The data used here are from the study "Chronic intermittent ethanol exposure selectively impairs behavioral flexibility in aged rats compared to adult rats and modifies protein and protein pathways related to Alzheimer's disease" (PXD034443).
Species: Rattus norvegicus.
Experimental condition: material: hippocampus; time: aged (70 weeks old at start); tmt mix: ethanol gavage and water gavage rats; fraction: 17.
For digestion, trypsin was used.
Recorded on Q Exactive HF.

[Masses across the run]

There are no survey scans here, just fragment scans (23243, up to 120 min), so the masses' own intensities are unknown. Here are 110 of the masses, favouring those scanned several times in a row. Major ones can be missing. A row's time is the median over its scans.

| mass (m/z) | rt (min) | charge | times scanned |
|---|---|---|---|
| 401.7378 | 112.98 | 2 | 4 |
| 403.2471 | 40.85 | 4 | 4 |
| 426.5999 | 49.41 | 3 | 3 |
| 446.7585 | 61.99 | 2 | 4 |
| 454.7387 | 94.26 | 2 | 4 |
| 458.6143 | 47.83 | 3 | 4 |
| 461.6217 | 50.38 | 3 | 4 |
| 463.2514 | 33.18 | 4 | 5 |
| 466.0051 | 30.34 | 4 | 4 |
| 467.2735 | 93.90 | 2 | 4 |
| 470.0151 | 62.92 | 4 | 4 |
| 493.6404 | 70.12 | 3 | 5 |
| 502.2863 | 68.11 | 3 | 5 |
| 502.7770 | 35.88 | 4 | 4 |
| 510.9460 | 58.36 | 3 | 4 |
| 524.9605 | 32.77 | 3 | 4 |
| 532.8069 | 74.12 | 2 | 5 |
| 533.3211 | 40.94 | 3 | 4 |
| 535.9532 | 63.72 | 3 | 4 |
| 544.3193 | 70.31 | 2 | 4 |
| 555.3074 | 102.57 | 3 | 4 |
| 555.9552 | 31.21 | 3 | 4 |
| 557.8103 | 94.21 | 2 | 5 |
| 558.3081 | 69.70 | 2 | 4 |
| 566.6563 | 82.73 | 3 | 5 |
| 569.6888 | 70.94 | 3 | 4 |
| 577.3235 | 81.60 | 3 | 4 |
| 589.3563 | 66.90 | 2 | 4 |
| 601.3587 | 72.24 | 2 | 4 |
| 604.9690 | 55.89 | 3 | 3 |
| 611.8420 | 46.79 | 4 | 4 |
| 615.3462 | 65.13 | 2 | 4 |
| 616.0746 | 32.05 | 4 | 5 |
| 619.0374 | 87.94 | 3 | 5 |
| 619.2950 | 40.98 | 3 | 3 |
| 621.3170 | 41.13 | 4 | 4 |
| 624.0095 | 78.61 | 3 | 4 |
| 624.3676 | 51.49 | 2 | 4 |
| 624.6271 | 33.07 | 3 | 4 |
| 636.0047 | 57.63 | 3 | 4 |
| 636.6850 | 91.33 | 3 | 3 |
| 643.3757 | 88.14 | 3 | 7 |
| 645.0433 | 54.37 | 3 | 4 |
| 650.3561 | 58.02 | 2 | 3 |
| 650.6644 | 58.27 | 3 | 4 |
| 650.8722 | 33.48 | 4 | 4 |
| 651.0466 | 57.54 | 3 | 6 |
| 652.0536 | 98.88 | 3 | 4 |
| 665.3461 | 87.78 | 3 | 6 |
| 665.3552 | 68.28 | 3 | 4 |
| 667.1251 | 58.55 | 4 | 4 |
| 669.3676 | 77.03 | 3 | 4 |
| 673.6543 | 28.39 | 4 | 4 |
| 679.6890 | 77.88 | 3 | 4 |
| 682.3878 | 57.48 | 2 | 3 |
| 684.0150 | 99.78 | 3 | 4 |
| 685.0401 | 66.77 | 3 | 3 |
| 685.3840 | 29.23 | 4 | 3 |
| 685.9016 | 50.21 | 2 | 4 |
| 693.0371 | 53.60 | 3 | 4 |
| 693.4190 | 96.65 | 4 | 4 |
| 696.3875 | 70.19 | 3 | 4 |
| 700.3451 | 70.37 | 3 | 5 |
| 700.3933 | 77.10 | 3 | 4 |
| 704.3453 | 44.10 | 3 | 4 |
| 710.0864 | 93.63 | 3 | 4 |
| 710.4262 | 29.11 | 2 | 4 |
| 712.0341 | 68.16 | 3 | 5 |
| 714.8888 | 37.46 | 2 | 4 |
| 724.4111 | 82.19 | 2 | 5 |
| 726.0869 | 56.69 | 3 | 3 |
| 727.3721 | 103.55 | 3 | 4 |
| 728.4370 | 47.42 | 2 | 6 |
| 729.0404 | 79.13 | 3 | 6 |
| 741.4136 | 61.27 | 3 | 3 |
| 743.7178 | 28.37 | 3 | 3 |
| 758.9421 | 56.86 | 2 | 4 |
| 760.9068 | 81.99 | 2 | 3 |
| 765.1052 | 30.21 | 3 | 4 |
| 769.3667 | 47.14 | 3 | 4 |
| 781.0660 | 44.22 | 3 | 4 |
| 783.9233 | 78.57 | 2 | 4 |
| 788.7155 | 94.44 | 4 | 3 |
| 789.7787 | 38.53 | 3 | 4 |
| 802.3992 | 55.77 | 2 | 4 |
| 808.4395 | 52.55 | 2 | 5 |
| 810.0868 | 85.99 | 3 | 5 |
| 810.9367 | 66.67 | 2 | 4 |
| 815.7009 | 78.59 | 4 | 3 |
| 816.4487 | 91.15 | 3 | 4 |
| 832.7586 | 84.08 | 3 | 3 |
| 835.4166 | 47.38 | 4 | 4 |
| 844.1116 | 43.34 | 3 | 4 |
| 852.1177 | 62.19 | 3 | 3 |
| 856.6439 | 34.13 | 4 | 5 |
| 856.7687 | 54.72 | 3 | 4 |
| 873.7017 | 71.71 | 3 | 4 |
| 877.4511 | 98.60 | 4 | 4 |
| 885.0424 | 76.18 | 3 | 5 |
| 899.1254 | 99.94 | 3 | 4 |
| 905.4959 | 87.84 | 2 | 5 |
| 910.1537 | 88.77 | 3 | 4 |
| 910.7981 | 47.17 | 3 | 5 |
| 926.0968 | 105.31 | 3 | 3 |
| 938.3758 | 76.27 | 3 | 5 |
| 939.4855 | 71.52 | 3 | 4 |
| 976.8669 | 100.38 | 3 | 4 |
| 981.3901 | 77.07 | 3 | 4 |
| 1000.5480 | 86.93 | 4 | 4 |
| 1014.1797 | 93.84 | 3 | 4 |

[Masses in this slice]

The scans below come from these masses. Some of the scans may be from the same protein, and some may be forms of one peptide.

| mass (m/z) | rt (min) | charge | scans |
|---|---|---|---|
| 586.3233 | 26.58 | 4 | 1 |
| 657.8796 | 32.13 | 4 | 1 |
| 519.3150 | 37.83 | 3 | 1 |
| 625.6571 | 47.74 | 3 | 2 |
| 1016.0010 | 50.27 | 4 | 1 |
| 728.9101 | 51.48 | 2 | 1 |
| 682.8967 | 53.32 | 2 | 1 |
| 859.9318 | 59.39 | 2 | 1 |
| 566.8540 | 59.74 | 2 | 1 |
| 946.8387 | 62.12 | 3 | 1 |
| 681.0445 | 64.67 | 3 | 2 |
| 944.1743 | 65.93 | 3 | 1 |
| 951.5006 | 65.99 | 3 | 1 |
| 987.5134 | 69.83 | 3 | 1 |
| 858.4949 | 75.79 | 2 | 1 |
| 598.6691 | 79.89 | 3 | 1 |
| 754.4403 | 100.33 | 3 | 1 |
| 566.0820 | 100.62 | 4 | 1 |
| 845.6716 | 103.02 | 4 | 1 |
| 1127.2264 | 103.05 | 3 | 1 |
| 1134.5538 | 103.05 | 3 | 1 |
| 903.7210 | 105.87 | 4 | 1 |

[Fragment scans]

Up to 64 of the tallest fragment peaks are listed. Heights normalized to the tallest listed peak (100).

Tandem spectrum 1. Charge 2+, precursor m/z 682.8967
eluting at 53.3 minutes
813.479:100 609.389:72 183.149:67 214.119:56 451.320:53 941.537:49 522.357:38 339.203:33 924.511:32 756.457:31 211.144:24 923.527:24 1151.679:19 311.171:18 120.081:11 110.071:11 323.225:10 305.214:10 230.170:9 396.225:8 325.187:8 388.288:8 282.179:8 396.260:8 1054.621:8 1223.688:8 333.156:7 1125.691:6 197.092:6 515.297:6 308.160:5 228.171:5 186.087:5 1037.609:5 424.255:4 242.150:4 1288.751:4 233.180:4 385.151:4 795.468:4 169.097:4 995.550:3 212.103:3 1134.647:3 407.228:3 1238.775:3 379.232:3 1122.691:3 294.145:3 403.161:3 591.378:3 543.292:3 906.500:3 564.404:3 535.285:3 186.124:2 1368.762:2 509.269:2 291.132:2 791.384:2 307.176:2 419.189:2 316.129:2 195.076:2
Hits:
- VNPIQGFSAK(+304.21) (high, 99%)
Source protein: Cytochrome c oxidase subunit 4 isoform 1, mitochondrial (Cox4i1, P10888)
Ions assigned: 451.320 y1, 522.357 y2, 609.389 y3, 756.457 y4, 813.479 y5, 941.537 y6, 1054.621 y7, 1151.679 y8, 214.119 b2, 311.171 b3, 424.255 b4, 591.378 y3-H2O, 795.468 y5-H2O, 923.527 y6-H2O, 924.511 y6-NH3, 1134.647 y8-NH3, 197.092 b2-NH3, 294.145 b3-NH3, 407.228 b4-NH3, 535.285 b5-NH3, 186.124 a2, 396.260 a4, 183.149 internal-PI-CO, 186.087 internal-QG, 211.144 internal-PI, 212.103 internal-NP, 242.150 internal-IQ, 325.187 internal-NPI, 333.156 internal-QGF, 339.203 internal-PIQ, 396.225 internal-PIQG, 543.292 internal-PIQGF, 120.081 immonium F, 305.214 whole tag

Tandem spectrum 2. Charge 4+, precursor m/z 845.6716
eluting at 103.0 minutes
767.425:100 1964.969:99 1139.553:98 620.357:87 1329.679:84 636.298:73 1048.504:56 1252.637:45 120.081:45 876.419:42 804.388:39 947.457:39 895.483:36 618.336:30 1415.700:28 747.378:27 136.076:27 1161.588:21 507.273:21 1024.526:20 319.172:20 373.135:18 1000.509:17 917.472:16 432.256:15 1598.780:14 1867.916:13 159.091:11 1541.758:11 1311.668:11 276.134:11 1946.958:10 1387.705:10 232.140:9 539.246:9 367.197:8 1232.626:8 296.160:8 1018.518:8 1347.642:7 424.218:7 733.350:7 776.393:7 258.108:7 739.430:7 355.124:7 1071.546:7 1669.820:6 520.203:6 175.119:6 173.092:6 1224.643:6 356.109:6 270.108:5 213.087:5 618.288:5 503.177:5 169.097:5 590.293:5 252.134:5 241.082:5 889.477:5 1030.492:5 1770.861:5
Hits:
- (+304.21)-SDLFQEDLYPPTAGPDPALTAEEWLSGR (high, 99%)
Source protein: Coronin-1A (Coro1a, Q91ZN1)
Ions assigned: 175.119 y1, 232.140 y2, 319.172 y3, 432.256 y4, 618.336 y5, 747.378 y6, 876.419 y7, 947.457 y8, 1048.504 y9, 1161.588 y10, 1232.626 y11, 1329.679 y12, 1541.758 y14, 1598.780 y15, 1669.820 y16, 1770.861 y17, 1867.916 y18, 1964.969 y19, 507.273 b2, 620.357 b3, 767.425 b4, 895.483 b5, 1024.526 b6, 1139.553 b7, 1252.637 b8, 1415.700 b9, 1030.492 y9-H2O, 1311.668 y12-H2O, 1946.958 y19-H2O, 739.430 a4, 1224.643 a8, 1387.705 a9, 169.097 internal-PA, 173.092 internal-TA, 213.087 internal-PD, 258.108 internal-QE, 270.108 internal-GPD, 276.134 internal-FQ, 296.160 internal-PPT, 355.124 internal-QED-H2O, 367.197 internal-PPTA, 373.135 internal-QED, 424.218 internal-PPTAG, 520.203 internal-FQED, 539.246 internal-PTAGPD, 120.081 immonium F, 136.076 immonium Y, 159.091 immonium W

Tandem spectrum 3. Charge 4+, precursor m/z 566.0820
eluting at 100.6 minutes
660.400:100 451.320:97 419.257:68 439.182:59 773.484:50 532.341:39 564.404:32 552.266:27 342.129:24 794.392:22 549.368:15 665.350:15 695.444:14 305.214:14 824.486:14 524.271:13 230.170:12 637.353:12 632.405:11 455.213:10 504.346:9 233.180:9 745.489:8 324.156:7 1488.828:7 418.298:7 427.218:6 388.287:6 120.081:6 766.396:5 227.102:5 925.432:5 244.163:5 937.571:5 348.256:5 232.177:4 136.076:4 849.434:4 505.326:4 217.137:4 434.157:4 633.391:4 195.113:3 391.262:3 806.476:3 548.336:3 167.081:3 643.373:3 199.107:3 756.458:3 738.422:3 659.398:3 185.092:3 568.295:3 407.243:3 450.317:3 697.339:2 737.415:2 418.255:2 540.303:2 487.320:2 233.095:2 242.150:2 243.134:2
Hits:
- (+304.21)-NLQIPPEDLIEMLK(+304.21) (high, 99%)
Source protein: Secretogranin-2 (Scg2, P10362)
Ions assigned: 451.320 y1, 564.404 y2, 695.444 y3, 824.486 y4, 937.571 y5, 1488.828 y10, 419.257 b1, 532.341 b2, 660.400 b3, 773.484 b4, 806.476 y4-H2O, 643.373 b3-NH3, 756.458 b4-NH3, 391.262 a1, 504.346 a2, 632.405 a3, 745.489 a4, 195.113 internal-PP, 199.107 internal-PE-CO, 227.102 internal-PE, 242.150 internal-LQ, 243.134 internal-IE, 324.156 internal-PPE, 342.129 internal-PED, 439.182 internal-PPED, 455.213 internal-PEDL, 552.266 internal-PPEDL, 568.295 internal-PEDLI, 665.350 internal-PPEDLI, 697.339 internal-PEDLIE, 305.214 whole tag

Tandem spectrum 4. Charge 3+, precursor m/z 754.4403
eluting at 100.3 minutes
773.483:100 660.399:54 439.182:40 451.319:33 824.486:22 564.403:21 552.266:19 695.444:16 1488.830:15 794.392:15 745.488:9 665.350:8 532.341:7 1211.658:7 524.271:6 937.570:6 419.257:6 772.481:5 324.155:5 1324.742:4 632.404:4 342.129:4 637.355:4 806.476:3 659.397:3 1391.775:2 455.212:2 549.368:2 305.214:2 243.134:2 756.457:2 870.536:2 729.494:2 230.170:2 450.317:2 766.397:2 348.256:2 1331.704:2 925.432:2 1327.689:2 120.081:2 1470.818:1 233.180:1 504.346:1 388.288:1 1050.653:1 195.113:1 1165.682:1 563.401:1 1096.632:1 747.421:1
The same neutral mass as scan 3, in a different charge state and at about the same time. Recurring here: scan 3's b3, b4, y1, y2, y3, y4, y5 and y10.
Hits:
- (+304.21)-NLQIPPEDLIEMLK(+304.21) (high, 99%)
Source protein: Secretogranin-2 (Scg2, P10362)
Ions assigned: 451.319 y1, 564.403 y2, 695.444 y3, 824.486 y4, 937.570 y5, 1050.653 y6, 1165.682 y7, 1391.775 y9, 1488.830 y10, 419.257 b1, 532.341 b2, 660.399 b3, 773.483 b4, 870.536 b5, 1096.632 b7, 1211.658 b8, 1324.742 b9, 806.476 y4-H2O, 1470.818 y10-H2O, 756.457 b4-NH3, 504.346 a2, 632.404 a3, 745.488 a4, 195.113 internal-PP, 243.134 internal-IE, 324.155 internal-PPE, 342.129 internal-PED, 439.182 internal-PPED, 455.212 internal-PEDL, 552.266 internal-PPEDL, 665.350 internal-PPEDLI, 305.214 whole tag

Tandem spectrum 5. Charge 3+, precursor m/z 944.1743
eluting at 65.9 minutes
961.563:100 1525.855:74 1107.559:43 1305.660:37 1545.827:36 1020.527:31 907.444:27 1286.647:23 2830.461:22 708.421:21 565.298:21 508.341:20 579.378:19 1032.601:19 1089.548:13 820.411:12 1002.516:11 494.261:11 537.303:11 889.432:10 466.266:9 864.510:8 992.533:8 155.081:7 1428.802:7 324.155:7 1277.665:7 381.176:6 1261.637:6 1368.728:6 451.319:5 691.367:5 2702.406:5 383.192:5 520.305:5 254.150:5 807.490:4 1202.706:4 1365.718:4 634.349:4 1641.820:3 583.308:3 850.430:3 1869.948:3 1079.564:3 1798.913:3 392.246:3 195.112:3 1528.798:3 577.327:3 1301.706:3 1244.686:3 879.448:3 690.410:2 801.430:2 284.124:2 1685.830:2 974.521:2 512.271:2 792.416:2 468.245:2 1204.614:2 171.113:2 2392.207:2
Hits:
- (+304.21)-SQGGGESISPTPPEGLAPGVEAGK(+304.21) (high, 99%)
Source protein: Active breakpoint cluster region-related protein (Abr, A0A0G2JTR4)
Ions assigned: 451.319 y1, 508.341 y2, 579.378 y3, 708.421 y4, 807.490 y5, 864.510 y6, 961.563 y7, 1032.601 y8, 1202.706 y10, 1428.802 y12, 1525.855 y13, 392.246 b1, 520.305 b2, 577.327 b3, 634.349 b4, 691.367 b5, 820.411 b6, 907.444 b7, 1020.527 b8, 1107.559 b9, 1204.614 b10, 1305.660 b11, 1685.830 b15, 1798.913 b16, 1869.948 b17, 690.410 y4-H2O, 889.432 b7-H2O, 1002.516 b8-H2O, 1089.548 b9-H2O, 792.416 a6, 879.448 a7, 992.533 a8, 1079.564 a9, 1277.665 a11, 155.081 internal-PG, 171.113 internal-GL, 195.112 internal-PP, 254.150 internal-PGV, 284.124 internal-PEG, 324.155 internal-PPE, 381.176 internal-PPEG, 383.192 internal-SPTP, 468.245 internal-PEGLA, 494.261 internal-PPEGL, 565.298 internal-PPEGLA

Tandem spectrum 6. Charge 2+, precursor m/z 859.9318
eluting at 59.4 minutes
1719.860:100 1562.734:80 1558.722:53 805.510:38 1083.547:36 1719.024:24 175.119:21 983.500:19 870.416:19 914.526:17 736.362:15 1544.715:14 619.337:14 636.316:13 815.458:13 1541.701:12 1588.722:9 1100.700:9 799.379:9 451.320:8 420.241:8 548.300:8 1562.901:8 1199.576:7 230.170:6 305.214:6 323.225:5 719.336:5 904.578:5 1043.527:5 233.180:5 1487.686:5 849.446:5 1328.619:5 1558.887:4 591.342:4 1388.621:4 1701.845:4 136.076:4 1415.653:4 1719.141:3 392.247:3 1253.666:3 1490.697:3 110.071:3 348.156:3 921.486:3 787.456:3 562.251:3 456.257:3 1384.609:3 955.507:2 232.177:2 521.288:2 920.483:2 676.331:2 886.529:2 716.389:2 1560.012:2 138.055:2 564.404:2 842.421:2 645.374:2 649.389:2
Hits:
- (+304.21)-SEDYALPSYVDR (high, 99%)
Source protein: Cytochrome c oxidase subunit 4 isoform 1, mitochondrial (Cox4i1, P10888)
Ions assigned: 175.119 y1, 736.362 y6, 849.446 y7, 920.483 y8, 1083.547 y9, 392.247 b1, 521.288 b2, 636.316 b3, 799.379 b4, 870.416 b5, 983.500 b6, 719.336 y6-NH3, 842.421 a5, 955.507 a6, 348.156 internal-PSY, 562.251 internal-PSYVD, 136.076 immonium Y, 305.214 whole tag

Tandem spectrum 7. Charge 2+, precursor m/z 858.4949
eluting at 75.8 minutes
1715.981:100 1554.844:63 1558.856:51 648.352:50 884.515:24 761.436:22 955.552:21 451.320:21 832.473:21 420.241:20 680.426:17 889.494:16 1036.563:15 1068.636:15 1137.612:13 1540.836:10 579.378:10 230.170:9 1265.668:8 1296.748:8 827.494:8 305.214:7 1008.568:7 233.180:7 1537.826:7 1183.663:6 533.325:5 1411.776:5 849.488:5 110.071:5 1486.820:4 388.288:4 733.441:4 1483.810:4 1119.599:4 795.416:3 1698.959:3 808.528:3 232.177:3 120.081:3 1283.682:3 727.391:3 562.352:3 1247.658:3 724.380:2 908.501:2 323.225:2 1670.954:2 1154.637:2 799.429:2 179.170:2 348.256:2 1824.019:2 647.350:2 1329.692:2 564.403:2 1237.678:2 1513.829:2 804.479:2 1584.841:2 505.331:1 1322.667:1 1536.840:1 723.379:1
Hits:
- (+304.21)-DLDIAGFTQK(+304.21) (high, 99%)
Source protein: Unconventional myosin-XVIIIa (Myo18a, D3ZFD0)
Ions assigned: 451.320 y1, 579.378 y2, 680.426 y3, 827.494 y4, 884.515 y5, 955.552 y6, 1068.636 y7, 1183.663 y8, 1296.748 y9, 420.241 b1, 533.325 b2, 648.352 b3, 761.436 b4, 832.473 b5, 889.494 b6, 1036.563 b7, 1137.612 b8, 1265.668 b9, 562.352 y2-NH3, 1119.599 b8-H2O, 1247.658 b9-H2O, 505.331 a2, 733.441 a4, 804.479 a5, 1008.568 a7, 1237.678 a9, 849.488 p-H2O++, 1715.981 p, 120.081 immonium F, 305.214 whole tag

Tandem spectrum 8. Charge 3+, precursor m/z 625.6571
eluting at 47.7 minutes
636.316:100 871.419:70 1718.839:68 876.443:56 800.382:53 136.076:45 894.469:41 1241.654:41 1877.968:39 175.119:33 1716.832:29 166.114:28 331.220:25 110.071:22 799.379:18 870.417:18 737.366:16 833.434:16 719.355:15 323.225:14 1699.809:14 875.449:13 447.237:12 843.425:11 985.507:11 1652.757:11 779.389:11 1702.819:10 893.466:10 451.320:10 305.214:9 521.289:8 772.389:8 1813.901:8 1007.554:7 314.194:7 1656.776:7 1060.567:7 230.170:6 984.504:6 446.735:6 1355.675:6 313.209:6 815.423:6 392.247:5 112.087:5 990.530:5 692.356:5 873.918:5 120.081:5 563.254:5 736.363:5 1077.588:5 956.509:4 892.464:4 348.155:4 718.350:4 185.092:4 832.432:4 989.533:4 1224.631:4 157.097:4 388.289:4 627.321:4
Relative to scan 6, this peptide measures about 156.10 Da heavier. The peaks in common include scan 6's b1, b2, b3, b4, b5 and y1. Moved by the same mass: scan 6's y6 to 892.464 (y7 here).
Hits:
- (+304.21)-SEDYALPSYVDRR (high, 99%)
Source protein: Cytochrome c oxidase subunit 4 isoform 1, mitochondrial (Cox4i1, P10888)
Ions assigned: 175.119 y1, 331.220 y2, 166.114 y2++, 892.464 y7, 446.735 y7++, 392.247 b1, 521.289 b2, 636.316 b3, 799.379 b4, 870.417 b5, 313.209 y2-H2O, 314.194 y2-NH3, 348.155 internal-PSY, 718.350 internal-PSYVDR, 112.087 immonium R-NH3, 136.076 immonium Y, 305.214 whole tag

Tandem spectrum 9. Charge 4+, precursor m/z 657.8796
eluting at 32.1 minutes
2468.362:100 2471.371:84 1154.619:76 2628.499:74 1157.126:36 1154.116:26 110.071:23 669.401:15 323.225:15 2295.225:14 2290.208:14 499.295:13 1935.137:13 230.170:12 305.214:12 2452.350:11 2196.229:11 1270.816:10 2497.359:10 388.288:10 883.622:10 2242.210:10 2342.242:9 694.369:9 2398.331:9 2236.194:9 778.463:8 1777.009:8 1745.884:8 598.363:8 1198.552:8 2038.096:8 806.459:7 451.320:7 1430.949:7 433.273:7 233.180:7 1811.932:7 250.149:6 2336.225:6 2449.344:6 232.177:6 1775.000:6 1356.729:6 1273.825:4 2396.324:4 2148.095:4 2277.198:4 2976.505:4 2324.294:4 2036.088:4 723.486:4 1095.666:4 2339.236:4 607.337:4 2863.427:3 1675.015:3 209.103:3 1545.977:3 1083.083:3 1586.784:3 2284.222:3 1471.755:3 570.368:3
Hits:
- (+304.21)-QSSSPYEDK(+304.21)DK(+304.21)K(+304.21) (fairly high, 90%)
Source protein: Serine/arginine repetitive matrix 2 (Srrm2, A0A8I6A2Y2)
Ions assigned: 451.320 y1, 883.622 y2, 1430.949 y4, 1545.977 y5, 1675.015 y6, 1935.137 y8, 2196.229 y11, 433.273 b1, 607.337 b3, 694.369 b4, 1198.552 b8, 1745.884 b10, 2628.499 p, 305.214 whole tag

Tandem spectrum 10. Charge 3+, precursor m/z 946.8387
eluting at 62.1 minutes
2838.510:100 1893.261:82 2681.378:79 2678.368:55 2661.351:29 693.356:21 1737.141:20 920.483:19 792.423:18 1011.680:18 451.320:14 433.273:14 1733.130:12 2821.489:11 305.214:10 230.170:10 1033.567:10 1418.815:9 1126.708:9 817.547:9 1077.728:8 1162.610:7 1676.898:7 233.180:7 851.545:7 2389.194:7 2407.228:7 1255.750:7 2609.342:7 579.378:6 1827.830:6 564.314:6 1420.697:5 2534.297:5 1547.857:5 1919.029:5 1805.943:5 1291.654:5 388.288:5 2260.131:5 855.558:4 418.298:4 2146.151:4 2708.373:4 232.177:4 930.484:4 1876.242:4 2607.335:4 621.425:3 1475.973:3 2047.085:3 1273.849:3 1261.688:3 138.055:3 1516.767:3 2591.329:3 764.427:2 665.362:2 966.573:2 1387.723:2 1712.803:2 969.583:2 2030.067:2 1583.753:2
Hits:
- (+304.21)-QMEVQLEEEYEDK(+304.21)QK(+304.21) (high, 99%)
Source protein: Unconventional myosin-XVIIIa (Myo18a, D3ZFD0)
Ions assigned: 451.320 y1, 579.378 y2, 1011.680 y3, 1126.708 y4, 1255.750 y5, 1418.815 y6, 1547.857 y7, 1676.898 y8, 1805.943 y9, 1919.029 y10, 2047.085 y11, 2146.151 y12, 433.273 b1, 564.314 b2, 693.356 b3, 792.423 b4, 920.483 b5, 1033.567 b6, 1162.610 b7, 1291.654 b8, 1420.697 b9, 1583.753 b10, 1712.803 b11, 1827.830 b12, 2260.131 b13, 2030.067 y11-NH3, 2389.194 y14-NH3, 665.362 a3, 764.427 a4, 2838.510 p, 305.214 whole tag

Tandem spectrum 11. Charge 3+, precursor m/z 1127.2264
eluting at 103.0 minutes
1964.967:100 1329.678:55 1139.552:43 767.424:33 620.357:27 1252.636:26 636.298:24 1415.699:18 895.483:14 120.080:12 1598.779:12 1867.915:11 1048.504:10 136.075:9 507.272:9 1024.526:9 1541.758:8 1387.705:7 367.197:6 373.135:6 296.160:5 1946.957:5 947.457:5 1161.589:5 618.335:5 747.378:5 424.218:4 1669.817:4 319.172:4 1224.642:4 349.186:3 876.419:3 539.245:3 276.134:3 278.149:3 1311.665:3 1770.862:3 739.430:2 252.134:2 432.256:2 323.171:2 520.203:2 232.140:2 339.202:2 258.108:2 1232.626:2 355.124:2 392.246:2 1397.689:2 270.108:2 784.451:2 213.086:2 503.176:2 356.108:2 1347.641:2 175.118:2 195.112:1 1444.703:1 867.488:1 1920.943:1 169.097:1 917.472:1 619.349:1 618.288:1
Same neutral mass as scan 2, at another charge and at about the same time. Shared peaks include scan 2's y11, y12, y14, y15, y16, y17, y18 and y19.
Hits:
- (+304.21)-SDLFQEDLYPPTAGPDPALTAEEWLSGR (high, 99%)
Source protein: Coronin-1A (Coro1a, Q91ZN1)
Ions assigned: 175.118 y1, 232.140 y2, 319.172 y3, 432.256 y4, 618.335 y5, 747.378 y6, 876.419 y7, 947.457 y8, 1048.504 y9, 1161.589 y10, 1232.626 y11, 1329.678 y12, 1444.703 y13, 1541.758 y14, 1598.779 y15, 1669.817 y16, 1770.862 y17, 1867.915 y18, 1964.967 y19, 392.246 b1, 507.272 b2, 620.357 b3, 767.424 b4, 895.483 b5, 1024.526 b6, 1139.552 b7, 1252.636 b8, 1415.699 b9, 1311.665 y12-H2O, 1946.957 y19-H2O, 1397.689 b9-H2O, 739.430 a4, 867.488 a5, 1224.642 a8, 1387.705 a9, 169.097 internal-PA, 195.112 internal-PP, 213.086 internal-PD, 258.108 internal-QE, 270.108 internal-GPD, 276.134 internal-FQ, 278.149 internal-PPT-H2O, 296.160 internal-PPT, 355.124 internal-QED-H2O, 367.197 internal-PPTA, 373.135 internal-QED, 424.218 internal-PPTAG, 520.203 internal-FQED, 539.245 internal-PTAGPD, 120.080 immonium F, 136.075 immonium Y

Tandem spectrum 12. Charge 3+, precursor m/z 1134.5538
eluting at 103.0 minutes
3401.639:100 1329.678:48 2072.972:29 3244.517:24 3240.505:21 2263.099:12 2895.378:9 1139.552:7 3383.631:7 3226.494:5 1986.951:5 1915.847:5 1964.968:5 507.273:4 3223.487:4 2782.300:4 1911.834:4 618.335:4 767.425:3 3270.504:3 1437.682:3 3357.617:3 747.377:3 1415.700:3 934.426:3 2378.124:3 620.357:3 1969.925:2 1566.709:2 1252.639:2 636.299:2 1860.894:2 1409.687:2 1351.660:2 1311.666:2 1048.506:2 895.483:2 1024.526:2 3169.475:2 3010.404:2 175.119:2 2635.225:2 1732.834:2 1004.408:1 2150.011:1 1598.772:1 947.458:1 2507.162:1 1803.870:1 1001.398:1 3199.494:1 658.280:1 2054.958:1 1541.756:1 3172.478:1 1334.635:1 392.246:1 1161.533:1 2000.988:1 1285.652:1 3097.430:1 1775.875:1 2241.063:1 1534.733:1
Hits: unidentified

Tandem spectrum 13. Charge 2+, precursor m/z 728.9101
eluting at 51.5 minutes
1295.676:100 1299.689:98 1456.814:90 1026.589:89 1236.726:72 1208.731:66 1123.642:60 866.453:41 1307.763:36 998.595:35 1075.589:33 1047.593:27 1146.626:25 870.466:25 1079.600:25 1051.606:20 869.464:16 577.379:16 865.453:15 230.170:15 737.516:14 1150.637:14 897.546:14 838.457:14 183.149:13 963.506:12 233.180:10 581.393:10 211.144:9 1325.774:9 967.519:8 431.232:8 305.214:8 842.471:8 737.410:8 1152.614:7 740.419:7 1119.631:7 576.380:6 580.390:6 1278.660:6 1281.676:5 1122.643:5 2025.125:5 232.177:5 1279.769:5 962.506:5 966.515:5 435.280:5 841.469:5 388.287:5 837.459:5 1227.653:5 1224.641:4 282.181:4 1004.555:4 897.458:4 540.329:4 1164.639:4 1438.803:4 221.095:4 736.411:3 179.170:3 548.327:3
Hits:
- (+304.21)-K(+304.21)C(+57.02)EPIAM (fairly high, 95%)
Source protein: Coronin-1A (Coro1a, Q91ZN1)
Ions assigned: 221.095 y2, 431.232 y4, 737.516 b1, 897.546 b2, 1026.589 b3, 1123.642 b4, 1236.726 b5, 1307.763 b6, 998.595 a3, 1208.731 a5, 1279.769 a6, 1456.814 p, 282.181 internal-PIA, 305.214 whole tag

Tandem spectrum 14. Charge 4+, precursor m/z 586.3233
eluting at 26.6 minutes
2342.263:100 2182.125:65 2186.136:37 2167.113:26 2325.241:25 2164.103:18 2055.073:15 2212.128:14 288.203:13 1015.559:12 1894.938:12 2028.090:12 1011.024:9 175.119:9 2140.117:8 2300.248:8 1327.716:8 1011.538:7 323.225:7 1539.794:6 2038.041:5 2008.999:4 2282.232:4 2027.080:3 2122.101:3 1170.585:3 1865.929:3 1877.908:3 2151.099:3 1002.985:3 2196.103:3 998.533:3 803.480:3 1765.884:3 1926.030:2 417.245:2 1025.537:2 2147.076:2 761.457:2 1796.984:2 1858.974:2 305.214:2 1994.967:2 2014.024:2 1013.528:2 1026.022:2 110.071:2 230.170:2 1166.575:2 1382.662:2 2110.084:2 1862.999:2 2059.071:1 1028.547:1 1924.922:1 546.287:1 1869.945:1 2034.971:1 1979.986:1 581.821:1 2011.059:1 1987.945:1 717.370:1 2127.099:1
Hits:
- (+304.21)-RGERPDYK(+304.21)GEEELR (fairly high, 90%)
Source protein: Serine/arginine repetitive matrix 2 (Srrm2, A0A8I6A2Y2)
Ions assigned: 175.119 y1, 288.203 y2, 417.245 y3, 546.287 y4, 1327.716 y8, 1539.794 y10, 803.480 b4, 1015.559 b6, 1796.984 b10, 1926.030 b11, 2055.073 b12, 998.533 b6-NH3, 2038.041 b12-NH3, 2027.080 a12, 581.821 p-H2O++++, 2342.263 p, 305.214 whole tag

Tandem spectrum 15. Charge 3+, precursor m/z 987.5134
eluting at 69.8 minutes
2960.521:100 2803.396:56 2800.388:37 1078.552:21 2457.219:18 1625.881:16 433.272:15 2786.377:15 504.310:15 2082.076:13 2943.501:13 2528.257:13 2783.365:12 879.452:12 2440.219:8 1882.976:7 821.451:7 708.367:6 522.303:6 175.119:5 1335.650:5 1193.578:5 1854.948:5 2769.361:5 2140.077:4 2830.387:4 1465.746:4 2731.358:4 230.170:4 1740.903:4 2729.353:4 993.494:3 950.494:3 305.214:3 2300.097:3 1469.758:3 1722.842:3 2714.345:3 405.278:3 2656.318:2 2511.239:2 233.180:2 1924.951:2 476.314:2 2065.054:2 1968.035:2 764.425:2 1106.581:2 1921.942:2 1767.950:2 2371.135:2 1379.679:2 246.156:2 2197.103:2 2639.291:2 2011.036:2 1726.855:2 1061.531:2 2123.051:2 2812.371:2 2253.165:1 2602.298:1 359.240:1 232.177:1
Hits:
- (+304.21)-QAPYDNLNDK(+304.21)DQELGEYLAR (high, 99%)
Source protein: Secretogranin-2 (Scg2, P10362)
Ions assigned: 175.119 y1, 246.156 y2, 359.240 y3, 522.303 y4, 708.367 y6, 821.451 y7, 950.494 y8, 1078.552 y9, 1193.578 y10, 1625.881 y11, 1740.903 y12, 1854.948 y13, 1968.035 y14, 2082.076 y15, 2197.103 y16, 2457.219 y18, 2528.257 y19, 433.272 b1, 504.310 b2, 764.425 b4, 879.452 b5, 993.494 b6, 1106.581 b7, 1335.650 b9, 1767.950 b10, 1882.976 b11, 2011.036 b12, 2140.077 b13, 2253.165 b14, 2602.298 b17, 1061.531 y9-NH3, 2065.054 y15-NH3, 2511.239 y19-NH3, 2123.051 b13-NH3, 2769.361 b19-NH3, 405.278 a1, 476.314 a2, 2960.521 p, 305.214 whole tag

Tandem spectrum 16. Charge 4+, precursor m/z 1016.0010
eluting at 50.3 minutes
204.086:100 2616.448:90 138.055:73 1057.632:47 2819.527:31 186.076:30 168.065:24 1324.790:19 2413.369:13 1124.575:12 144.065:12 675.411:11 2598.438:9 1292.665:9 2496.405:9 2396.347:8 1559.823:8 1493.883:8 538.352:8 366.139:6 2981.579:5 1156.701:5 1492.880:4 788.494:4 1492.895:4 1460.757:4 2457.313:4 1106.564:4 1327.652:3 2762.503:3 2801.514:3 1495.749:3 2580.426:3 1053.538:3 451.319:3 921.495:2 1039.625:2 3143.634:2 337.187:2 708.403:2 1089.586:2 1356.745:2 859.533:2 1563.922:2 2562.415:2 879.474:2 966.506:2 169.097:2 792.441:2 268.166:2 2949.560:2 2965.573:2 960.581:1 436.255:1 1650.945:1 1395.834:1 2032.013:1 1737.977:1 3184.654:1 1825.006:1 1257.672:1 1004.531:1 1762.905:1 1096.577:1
Hits:
- (+304.21)-GN(+1647.61)LSSSAPAPAVPTALHSK(+304.21) (fairly high, 90%)
Source protein: Neuronal pentraxin receptor (Nptxr, O35764)
Ions assigned: 451.319 y1, 538.352 y2, 675.411 y3, 788.494 y4, 859.533 y5, 960.581 y6, 1057.632 y7, 1156.701 y8, 1324.790 y10, 1395.834 y11, 1492.880 y12, 1563.922 y13, 1650.945 y14, 1737.977 y15, 1825.006 y16, 921.495 b7, 1089.586 b9, 1257.672 b11, 1356.745 b12, 1039.625 y7-H2O, 138.055 HexNAc fragment, 144.065 HexNAc fragment, 168.065 HexNAc-2H2O, 186.076 HexNAc-H2O, 204.086 HexNAc, 366.139 HexHexNAc, 2413.369 Y0, 2616.448 Y1, 2762.503 Y1+Fuc, 2819.527 Y2, 2965.573 Y2+Fuc, 2981.579 Y3, 3143.634 Y4, 169.097 internal-AP, 268.166 internal-PAV, 337.187 internal-APAP, 436.255 internal-PAPAV

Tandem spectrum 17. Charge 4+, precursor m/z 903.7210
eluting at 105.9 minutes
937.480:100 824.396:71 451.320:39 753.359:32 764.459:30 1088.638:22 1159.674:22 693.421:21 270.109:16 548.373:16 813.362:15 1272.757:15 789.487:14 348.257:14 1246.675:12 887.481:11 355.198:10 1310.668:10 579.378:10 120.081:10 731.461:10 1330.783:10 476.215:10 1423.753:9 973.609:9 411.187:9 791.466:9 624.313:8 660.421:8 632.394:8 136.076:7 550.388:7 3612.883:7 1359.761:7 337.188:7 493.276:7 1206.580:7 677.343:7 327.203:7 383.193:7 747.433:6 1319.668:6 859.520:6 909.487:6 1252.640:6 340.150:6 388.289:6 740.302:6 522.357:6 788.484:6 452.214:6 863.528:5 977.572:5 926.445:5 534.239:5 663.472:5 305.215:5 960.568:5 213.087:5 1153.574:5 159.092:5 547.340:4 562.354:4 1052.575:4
Hits:
- (+304.21)-GMMEALPDGLSVEDILNVLGM(+15.99)ENVANQK(+304.21) (high, 99%)
Source protein: Secretogranin-2 (Scg2, P10362)
Ions assigned: 451.320 y1, 579.378 y2, 693.421 y3, 764.459 y4, 863.528 y5, 977.572 y6, 1310.668 y9, 1423.753 y10, 493.276 b2, 624.313 b3, 753.359 b4, 824.396 b5, 937.480 b6, 1206.580 b9, 1319.668 b10, 562.354 y2-NH3, 747.433 y4-NH3, 1246.675 y9-CH4SO, 1359.761 y10-CH4SO, 909.487 a6, 213.087 internal-PD, 270.109 internal-PDG, 327.203 internal-LNV, 383.193 internal-LPDG, 305.215 whole tag

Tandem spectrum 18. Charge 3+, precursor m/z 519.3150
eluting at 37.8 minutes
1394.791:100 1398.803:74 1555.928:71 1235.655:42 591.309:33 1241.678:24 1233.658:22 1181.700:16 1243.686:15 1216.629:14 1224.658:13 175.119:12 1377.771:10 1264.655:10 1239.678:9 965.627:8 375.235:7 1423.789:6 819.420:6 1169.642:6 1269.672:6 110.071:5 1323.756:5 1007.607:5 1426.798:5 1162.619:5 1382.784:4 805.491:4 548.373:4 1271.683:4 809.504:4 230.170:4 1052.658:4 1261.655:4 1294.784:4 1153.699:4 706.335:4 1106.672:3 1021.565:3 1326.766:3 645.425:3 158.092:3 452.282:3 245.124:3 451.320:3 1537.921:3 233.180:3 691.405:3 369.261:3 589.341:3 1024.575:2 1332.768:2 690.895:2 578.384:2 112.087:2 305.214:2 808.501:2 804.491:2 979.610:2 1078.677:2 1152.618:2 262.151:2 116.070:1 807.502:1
Hits:
- (+304.21)-K(+304.21)LDSELSR (high, 99%)
Source protein: Adhesion G protein-coupled receptor B1 (Adgrb1, C0HL12)
Ions assigned: 175.119 y1, 262.151 y2, 375.235 y3, 591.309 y5, 706.335 y6, 819.420 y7, 369.261 b1++, 965.627 b3, 1052.658 b4, 1181.700 b5, 1294.784 b6, 158.092 y1-NH3, 245.124 y2-NH3, 1153.699 a5, 1555.928 p, 112.087 immonium R-NH3, 305.214 whole tag

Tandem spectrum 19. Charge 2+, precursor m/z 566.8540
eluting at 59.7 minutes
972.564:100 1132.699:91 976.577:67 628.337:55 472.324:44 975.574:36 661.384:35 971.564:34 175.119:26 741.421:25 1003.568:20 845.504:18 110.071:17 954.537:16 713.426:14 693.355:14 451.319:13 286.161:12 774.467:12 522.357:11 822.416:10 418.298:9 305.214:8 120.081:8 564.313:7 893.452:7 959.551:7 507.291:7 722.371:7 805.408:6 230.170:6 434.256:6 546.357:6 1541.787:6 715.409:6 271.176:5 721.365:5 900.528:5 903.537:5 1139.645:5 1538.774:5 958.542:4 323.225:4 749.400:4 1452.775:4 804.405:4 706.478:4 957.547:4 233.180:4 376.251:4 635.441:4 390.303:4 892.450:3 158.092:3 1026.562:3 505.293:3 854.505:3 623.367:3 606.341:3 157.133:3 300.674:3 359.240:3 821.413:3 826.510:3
Hits:
- (+304.21)-IQDLAIR (high, 99%)
Source protein: Unconventional myosin-XVIIIa (Myo18a, D3ZFD0)
Ions assigned: 175.119 y1, 359.240 y3, 472.324 y4, 715.409 y6, 418.298 b1, 546.357 b2, 661.384 b3, 774.467 b4, 845.504 b5, 158.092 y1-NH3, 271.176 y2-NH3, 390.303 a1, 1132.699 p, 305.214 whole tag

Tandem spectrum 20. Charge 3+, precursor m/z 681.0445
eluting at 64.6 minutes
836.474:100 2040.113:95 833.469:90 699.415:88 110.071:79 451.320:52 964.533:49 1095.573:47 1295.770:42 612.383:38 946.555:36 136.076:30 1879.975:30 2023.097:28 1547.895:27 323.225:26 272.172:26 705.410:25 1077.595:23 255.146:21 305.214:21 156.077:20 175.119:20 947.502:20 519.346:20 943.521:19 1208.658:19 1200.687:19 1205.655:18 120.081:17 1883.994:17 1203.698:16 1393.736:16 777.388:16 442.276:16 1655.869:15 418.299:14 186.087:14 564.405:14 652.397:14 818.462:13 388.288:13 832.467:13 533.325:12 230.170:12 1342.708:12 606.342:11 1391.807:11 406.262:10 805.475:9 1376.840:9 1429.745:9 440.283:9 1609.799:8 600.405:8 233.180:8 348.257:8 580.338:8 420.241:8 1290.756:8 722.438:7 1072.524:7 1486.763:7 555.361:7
Hits:
- (+304.21)-TLEGQLMQHSGLGIPR (high, 99%)
Source protein: Unconventional myosin-XVIIIa (Myo18a, D3ZFD0)
Ions assigned: 175.119 y1, 272.172 y2, 442.276 y4, 555.361 y5, 612.383 y6, 699.415 y7, 836.474 y8, 964.533 y9, 1095.573 y10, 1208.658 y11, 1393.736 y13, 406.262 b1, 519.346 b2, 705.410 b4, 833.469 b5, 946.555 b6, 1077.595 b7, 1205.655 b8, 1342.708 b9, 1429.745 b10, 1486.763 b11, 255.146 y2-NH3, 818.462 y8-H2O, 947.502 y9-NH3, 805.475 a5, 186.087 internal-GQ, 110.071 immonium H, 305.214 whole tag

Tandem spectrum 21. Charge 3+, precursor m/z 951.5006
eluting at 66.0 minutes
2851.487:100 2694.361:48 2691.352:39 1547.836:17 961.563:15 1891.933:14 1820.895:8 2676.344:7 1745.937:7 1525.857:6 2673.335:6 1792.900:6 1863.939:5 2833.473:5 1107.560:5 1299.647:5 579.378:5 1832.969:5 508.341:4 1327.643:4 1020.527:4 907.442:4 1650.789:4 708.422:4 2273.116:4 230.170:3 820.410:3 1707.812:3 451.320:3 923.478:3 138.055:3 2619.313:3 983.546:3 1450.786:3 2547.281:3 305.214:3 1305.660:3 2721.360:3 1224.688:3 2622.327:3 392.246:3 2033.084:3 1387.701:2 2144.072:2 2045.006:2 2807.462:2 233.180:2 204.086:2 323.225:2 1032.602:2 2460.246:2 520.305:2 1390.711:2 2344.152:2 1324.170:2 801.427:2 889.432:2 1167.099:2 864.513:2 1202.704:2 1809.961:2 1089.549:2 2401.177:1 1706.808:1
Compared with scan 5, this peptide measures about 21.98 Da heavier. Shared peaks include that scan's y1, y2, y3, y4, y6, y7, y8 and y10. Shifted by that mass: that scan's b15 to 1707.812, b16 to 1820.895, b17 to 1891.933, y12 to 1450.786, y13 to 1547.836.
Hits:
- (+304.21)-SQGGGESISPTPPEGLAPGVEAGK(+304.21) with a sodium ion in place of a proton (+21.982 Da); the site is not settled (fairly high, 90%)
Source protein: Active breakpoint cluster region-related protein (Abr, A0A0G2JTR4)
Ions assigned: 451.320 y1, 508.341 y2, 579.378 y3, 708.422 y4, 864.513 y6, 961.563 y7, 1032.602 y8, 1202.704 y10, 1450.786 y12, 1547.836 y13, 1745.937 y15, 1832.969 y16, 2033.084 y18, 1167.099 y22++, 392.246 b1, 520.305 b2, 820.410 b6, 907.442 b7, 1020.527 b8, 1107.560 b9, 1305.660 b11, 1650.789 b14, 1707.812 b15, 1820.895 b16, 1891.933 b17, 889.432 b7-H2O, 1089.549 b9-H2O, 1792.900 a16, 1863.939 a17, 305.214 whole tag

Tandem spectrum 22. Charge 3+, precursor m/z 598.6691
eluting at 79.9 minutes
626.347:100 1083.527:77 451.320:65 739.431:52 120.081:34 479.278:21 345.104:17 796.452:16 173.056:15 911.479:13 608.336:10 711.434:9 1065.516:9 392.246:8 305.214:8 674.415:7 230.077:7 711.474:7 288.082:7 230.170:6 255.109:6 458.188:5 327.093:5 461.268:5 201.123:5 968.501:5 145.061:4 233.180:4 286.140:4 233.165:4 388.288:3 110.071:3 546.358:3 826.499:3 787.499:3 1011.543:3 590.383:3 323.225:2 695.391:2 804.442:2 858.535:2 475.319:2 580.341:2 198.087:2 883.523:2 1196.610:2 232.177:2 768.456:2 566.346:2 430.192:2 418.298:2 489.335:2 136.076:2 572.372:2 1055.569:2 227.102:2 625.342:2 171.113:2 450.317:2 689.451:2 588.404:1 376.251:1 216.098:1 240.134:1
Hits:
- (+304.21)-SSFIGDGDIFK(+304.21) (high, 99%)
Source protein: Adhesion G protein-coupled receptor B1 (Adgrb1, C0HL12)
Ions assigned: 451.320 y1, 711.474 y3, 826.499 y4, 883.523 y5, 1055.569 y7, 392.246 b1, 479.278 b2, 626.347 b3, 739.431 b4, 796.452 b5, 911.479 b6, 968.501 b7, 1083.527 b8, 1196.610 b9, 461.268 b2-H2O, 608.336 b3-H2O, 1065.516 b8-H2O, 711.434 a4, 768.456 a5, 145.061 internal-GD-CO, 171.113 internal-IG, 173.056 internal-GD, 230.077 internal-GDG, 286.140 internal-IGD, 288.082 internal-DGD, 345.104 internal-GDGD, 120.081 immonium F, 305.214 whole tag

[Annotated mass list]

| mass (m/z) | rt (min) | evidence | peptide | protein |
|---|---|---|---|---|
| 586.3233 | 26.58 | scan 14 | (+304.21)-RGERPDYK(+304.21)GEEELR | Srrm2 |
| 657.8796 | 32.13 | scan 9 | (+304.21)-QSSSPYEDK(+304.21)DK(+304.21)K(+304.21) | Srrm2 |
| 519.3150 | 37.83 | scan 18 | (+304.21)-K(+304.21)LDSELSR | Adgrb1 |
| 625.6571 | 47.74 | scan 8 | (+304.21)-SEDYALPSYVDRR | Cox4i1 |
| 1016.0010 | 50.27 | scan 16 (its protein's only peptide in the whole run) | (+304.21)-GN(+1647.61)LSSSAPAPAVPTALHSK(+304.21) | Nptxr (rests on one peptide) |
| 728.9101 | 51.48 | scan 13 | (+304.21)-K(+304.21)C(+57.02)EPIAM | Coro1a |
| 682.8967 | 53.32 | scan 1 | VNPIQGFSAK(+304.21) | Cox4i1 |
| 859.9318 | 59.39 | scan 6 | (+304.21)-SEDYALPSYVDR | Cox4i1 |
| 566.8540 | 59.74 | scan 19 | (+304.21)-IQDLAIR | Myo18a |
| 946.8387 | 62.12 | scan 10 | (+304.21)-QMEVQLEEEYEDK(+304.21)QK(+304.21) | Myo18a |
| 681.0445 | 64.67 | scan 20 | (+304.21)-TLEGQLMQHSGLGIPR | Myo18a |
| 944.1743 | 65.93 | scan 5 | (+304.21)-SQGGGESISPTPPEGLAPGVEAGK(+304.21) | Abr |
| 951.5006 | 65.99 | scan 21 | (+304.21)-SQGGGESISPTPPEGLAPGVEAGK(+304.21) + a sodium ion in place of a proton (+21.982 Da) (site open) | Abr |
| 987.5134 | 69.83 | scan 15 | (+304.21)-QAPYDNLNDK(+304.21)DQELGEYLAR | Scg2 |
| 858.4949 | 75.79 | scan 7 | (+304.21)-DLDIAGFTQK(+304.21) | Myo18a |
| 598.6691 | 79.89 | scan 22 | (+304.21)-SSFIGDGDIFK(+304.21) | Adgrb1 |
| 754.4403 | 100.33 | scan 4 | (+304.21)-NLQIPPEDLIEMLK(+304.21) | Scg2 |
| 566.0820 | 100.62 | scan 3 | (+304.21)-NLQIPPEDLIEMLK(+304.21) | Scg2 |
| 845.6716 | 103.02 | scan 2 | (+304.21)-SDLFQEDLYPPTAGPDPALTAEEWLSGR | Coro1a |
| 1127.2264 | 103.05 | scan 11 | (+304.21)-SDLFQEDLYPPTAGPDPALTAEEWLSGR | Coro1a |
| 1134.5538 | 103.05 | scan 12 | unassigned | - |
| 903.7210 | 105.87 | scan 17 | (+304.21)-GMMEALPDGLSVEDILNVLGM(+15.99)ENVANQK(+304.21) | Scg2 |

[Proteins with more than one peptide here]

- Scans 1, 6 and 8: 3 peptides of Cytochrome c oxidase subunit 4 isoform 1, mitochondrial (Cox4i1, P10888). These scans cover residues 30-42 and 150-159 of its 169 residues.
- Scans 2, 11 and 13: 2 peptides of Coronin-1A (Coro1a, Q91ZN1). These scans cover residues 344-350 and 356-383 of its 461 residues.
- Scans 3, 4, 15 and 17: 3 peptides of Secretogranin-2 (Scg2, P10362). These scans cover residues 359-372, 424-451 and 493-512 of its 619 residues.
- Scans 7, 10, 19 and 20: 4 peptides of Unconventional myosin-XVIIIa (Myo18a, D3ZFD0). These scans cover residues 171-186, 1203-1209, 1496-1505 and 1600-1614 of its 2044 residues.
- Scans 9 and 14: 2 peptides of Serine/arginine repetitive matrix 2 (Srrm2, A0A8I6A2Y2). These scans cover residues 30-43 and 329-340 of its 2707 residues.
- Scans 18 and 22: 2 peptides of Adhesion G protein-coupled receptor B1 (Adgrb1, C0HL12). These scans cover residues 1311-1329 of its 1577 residues.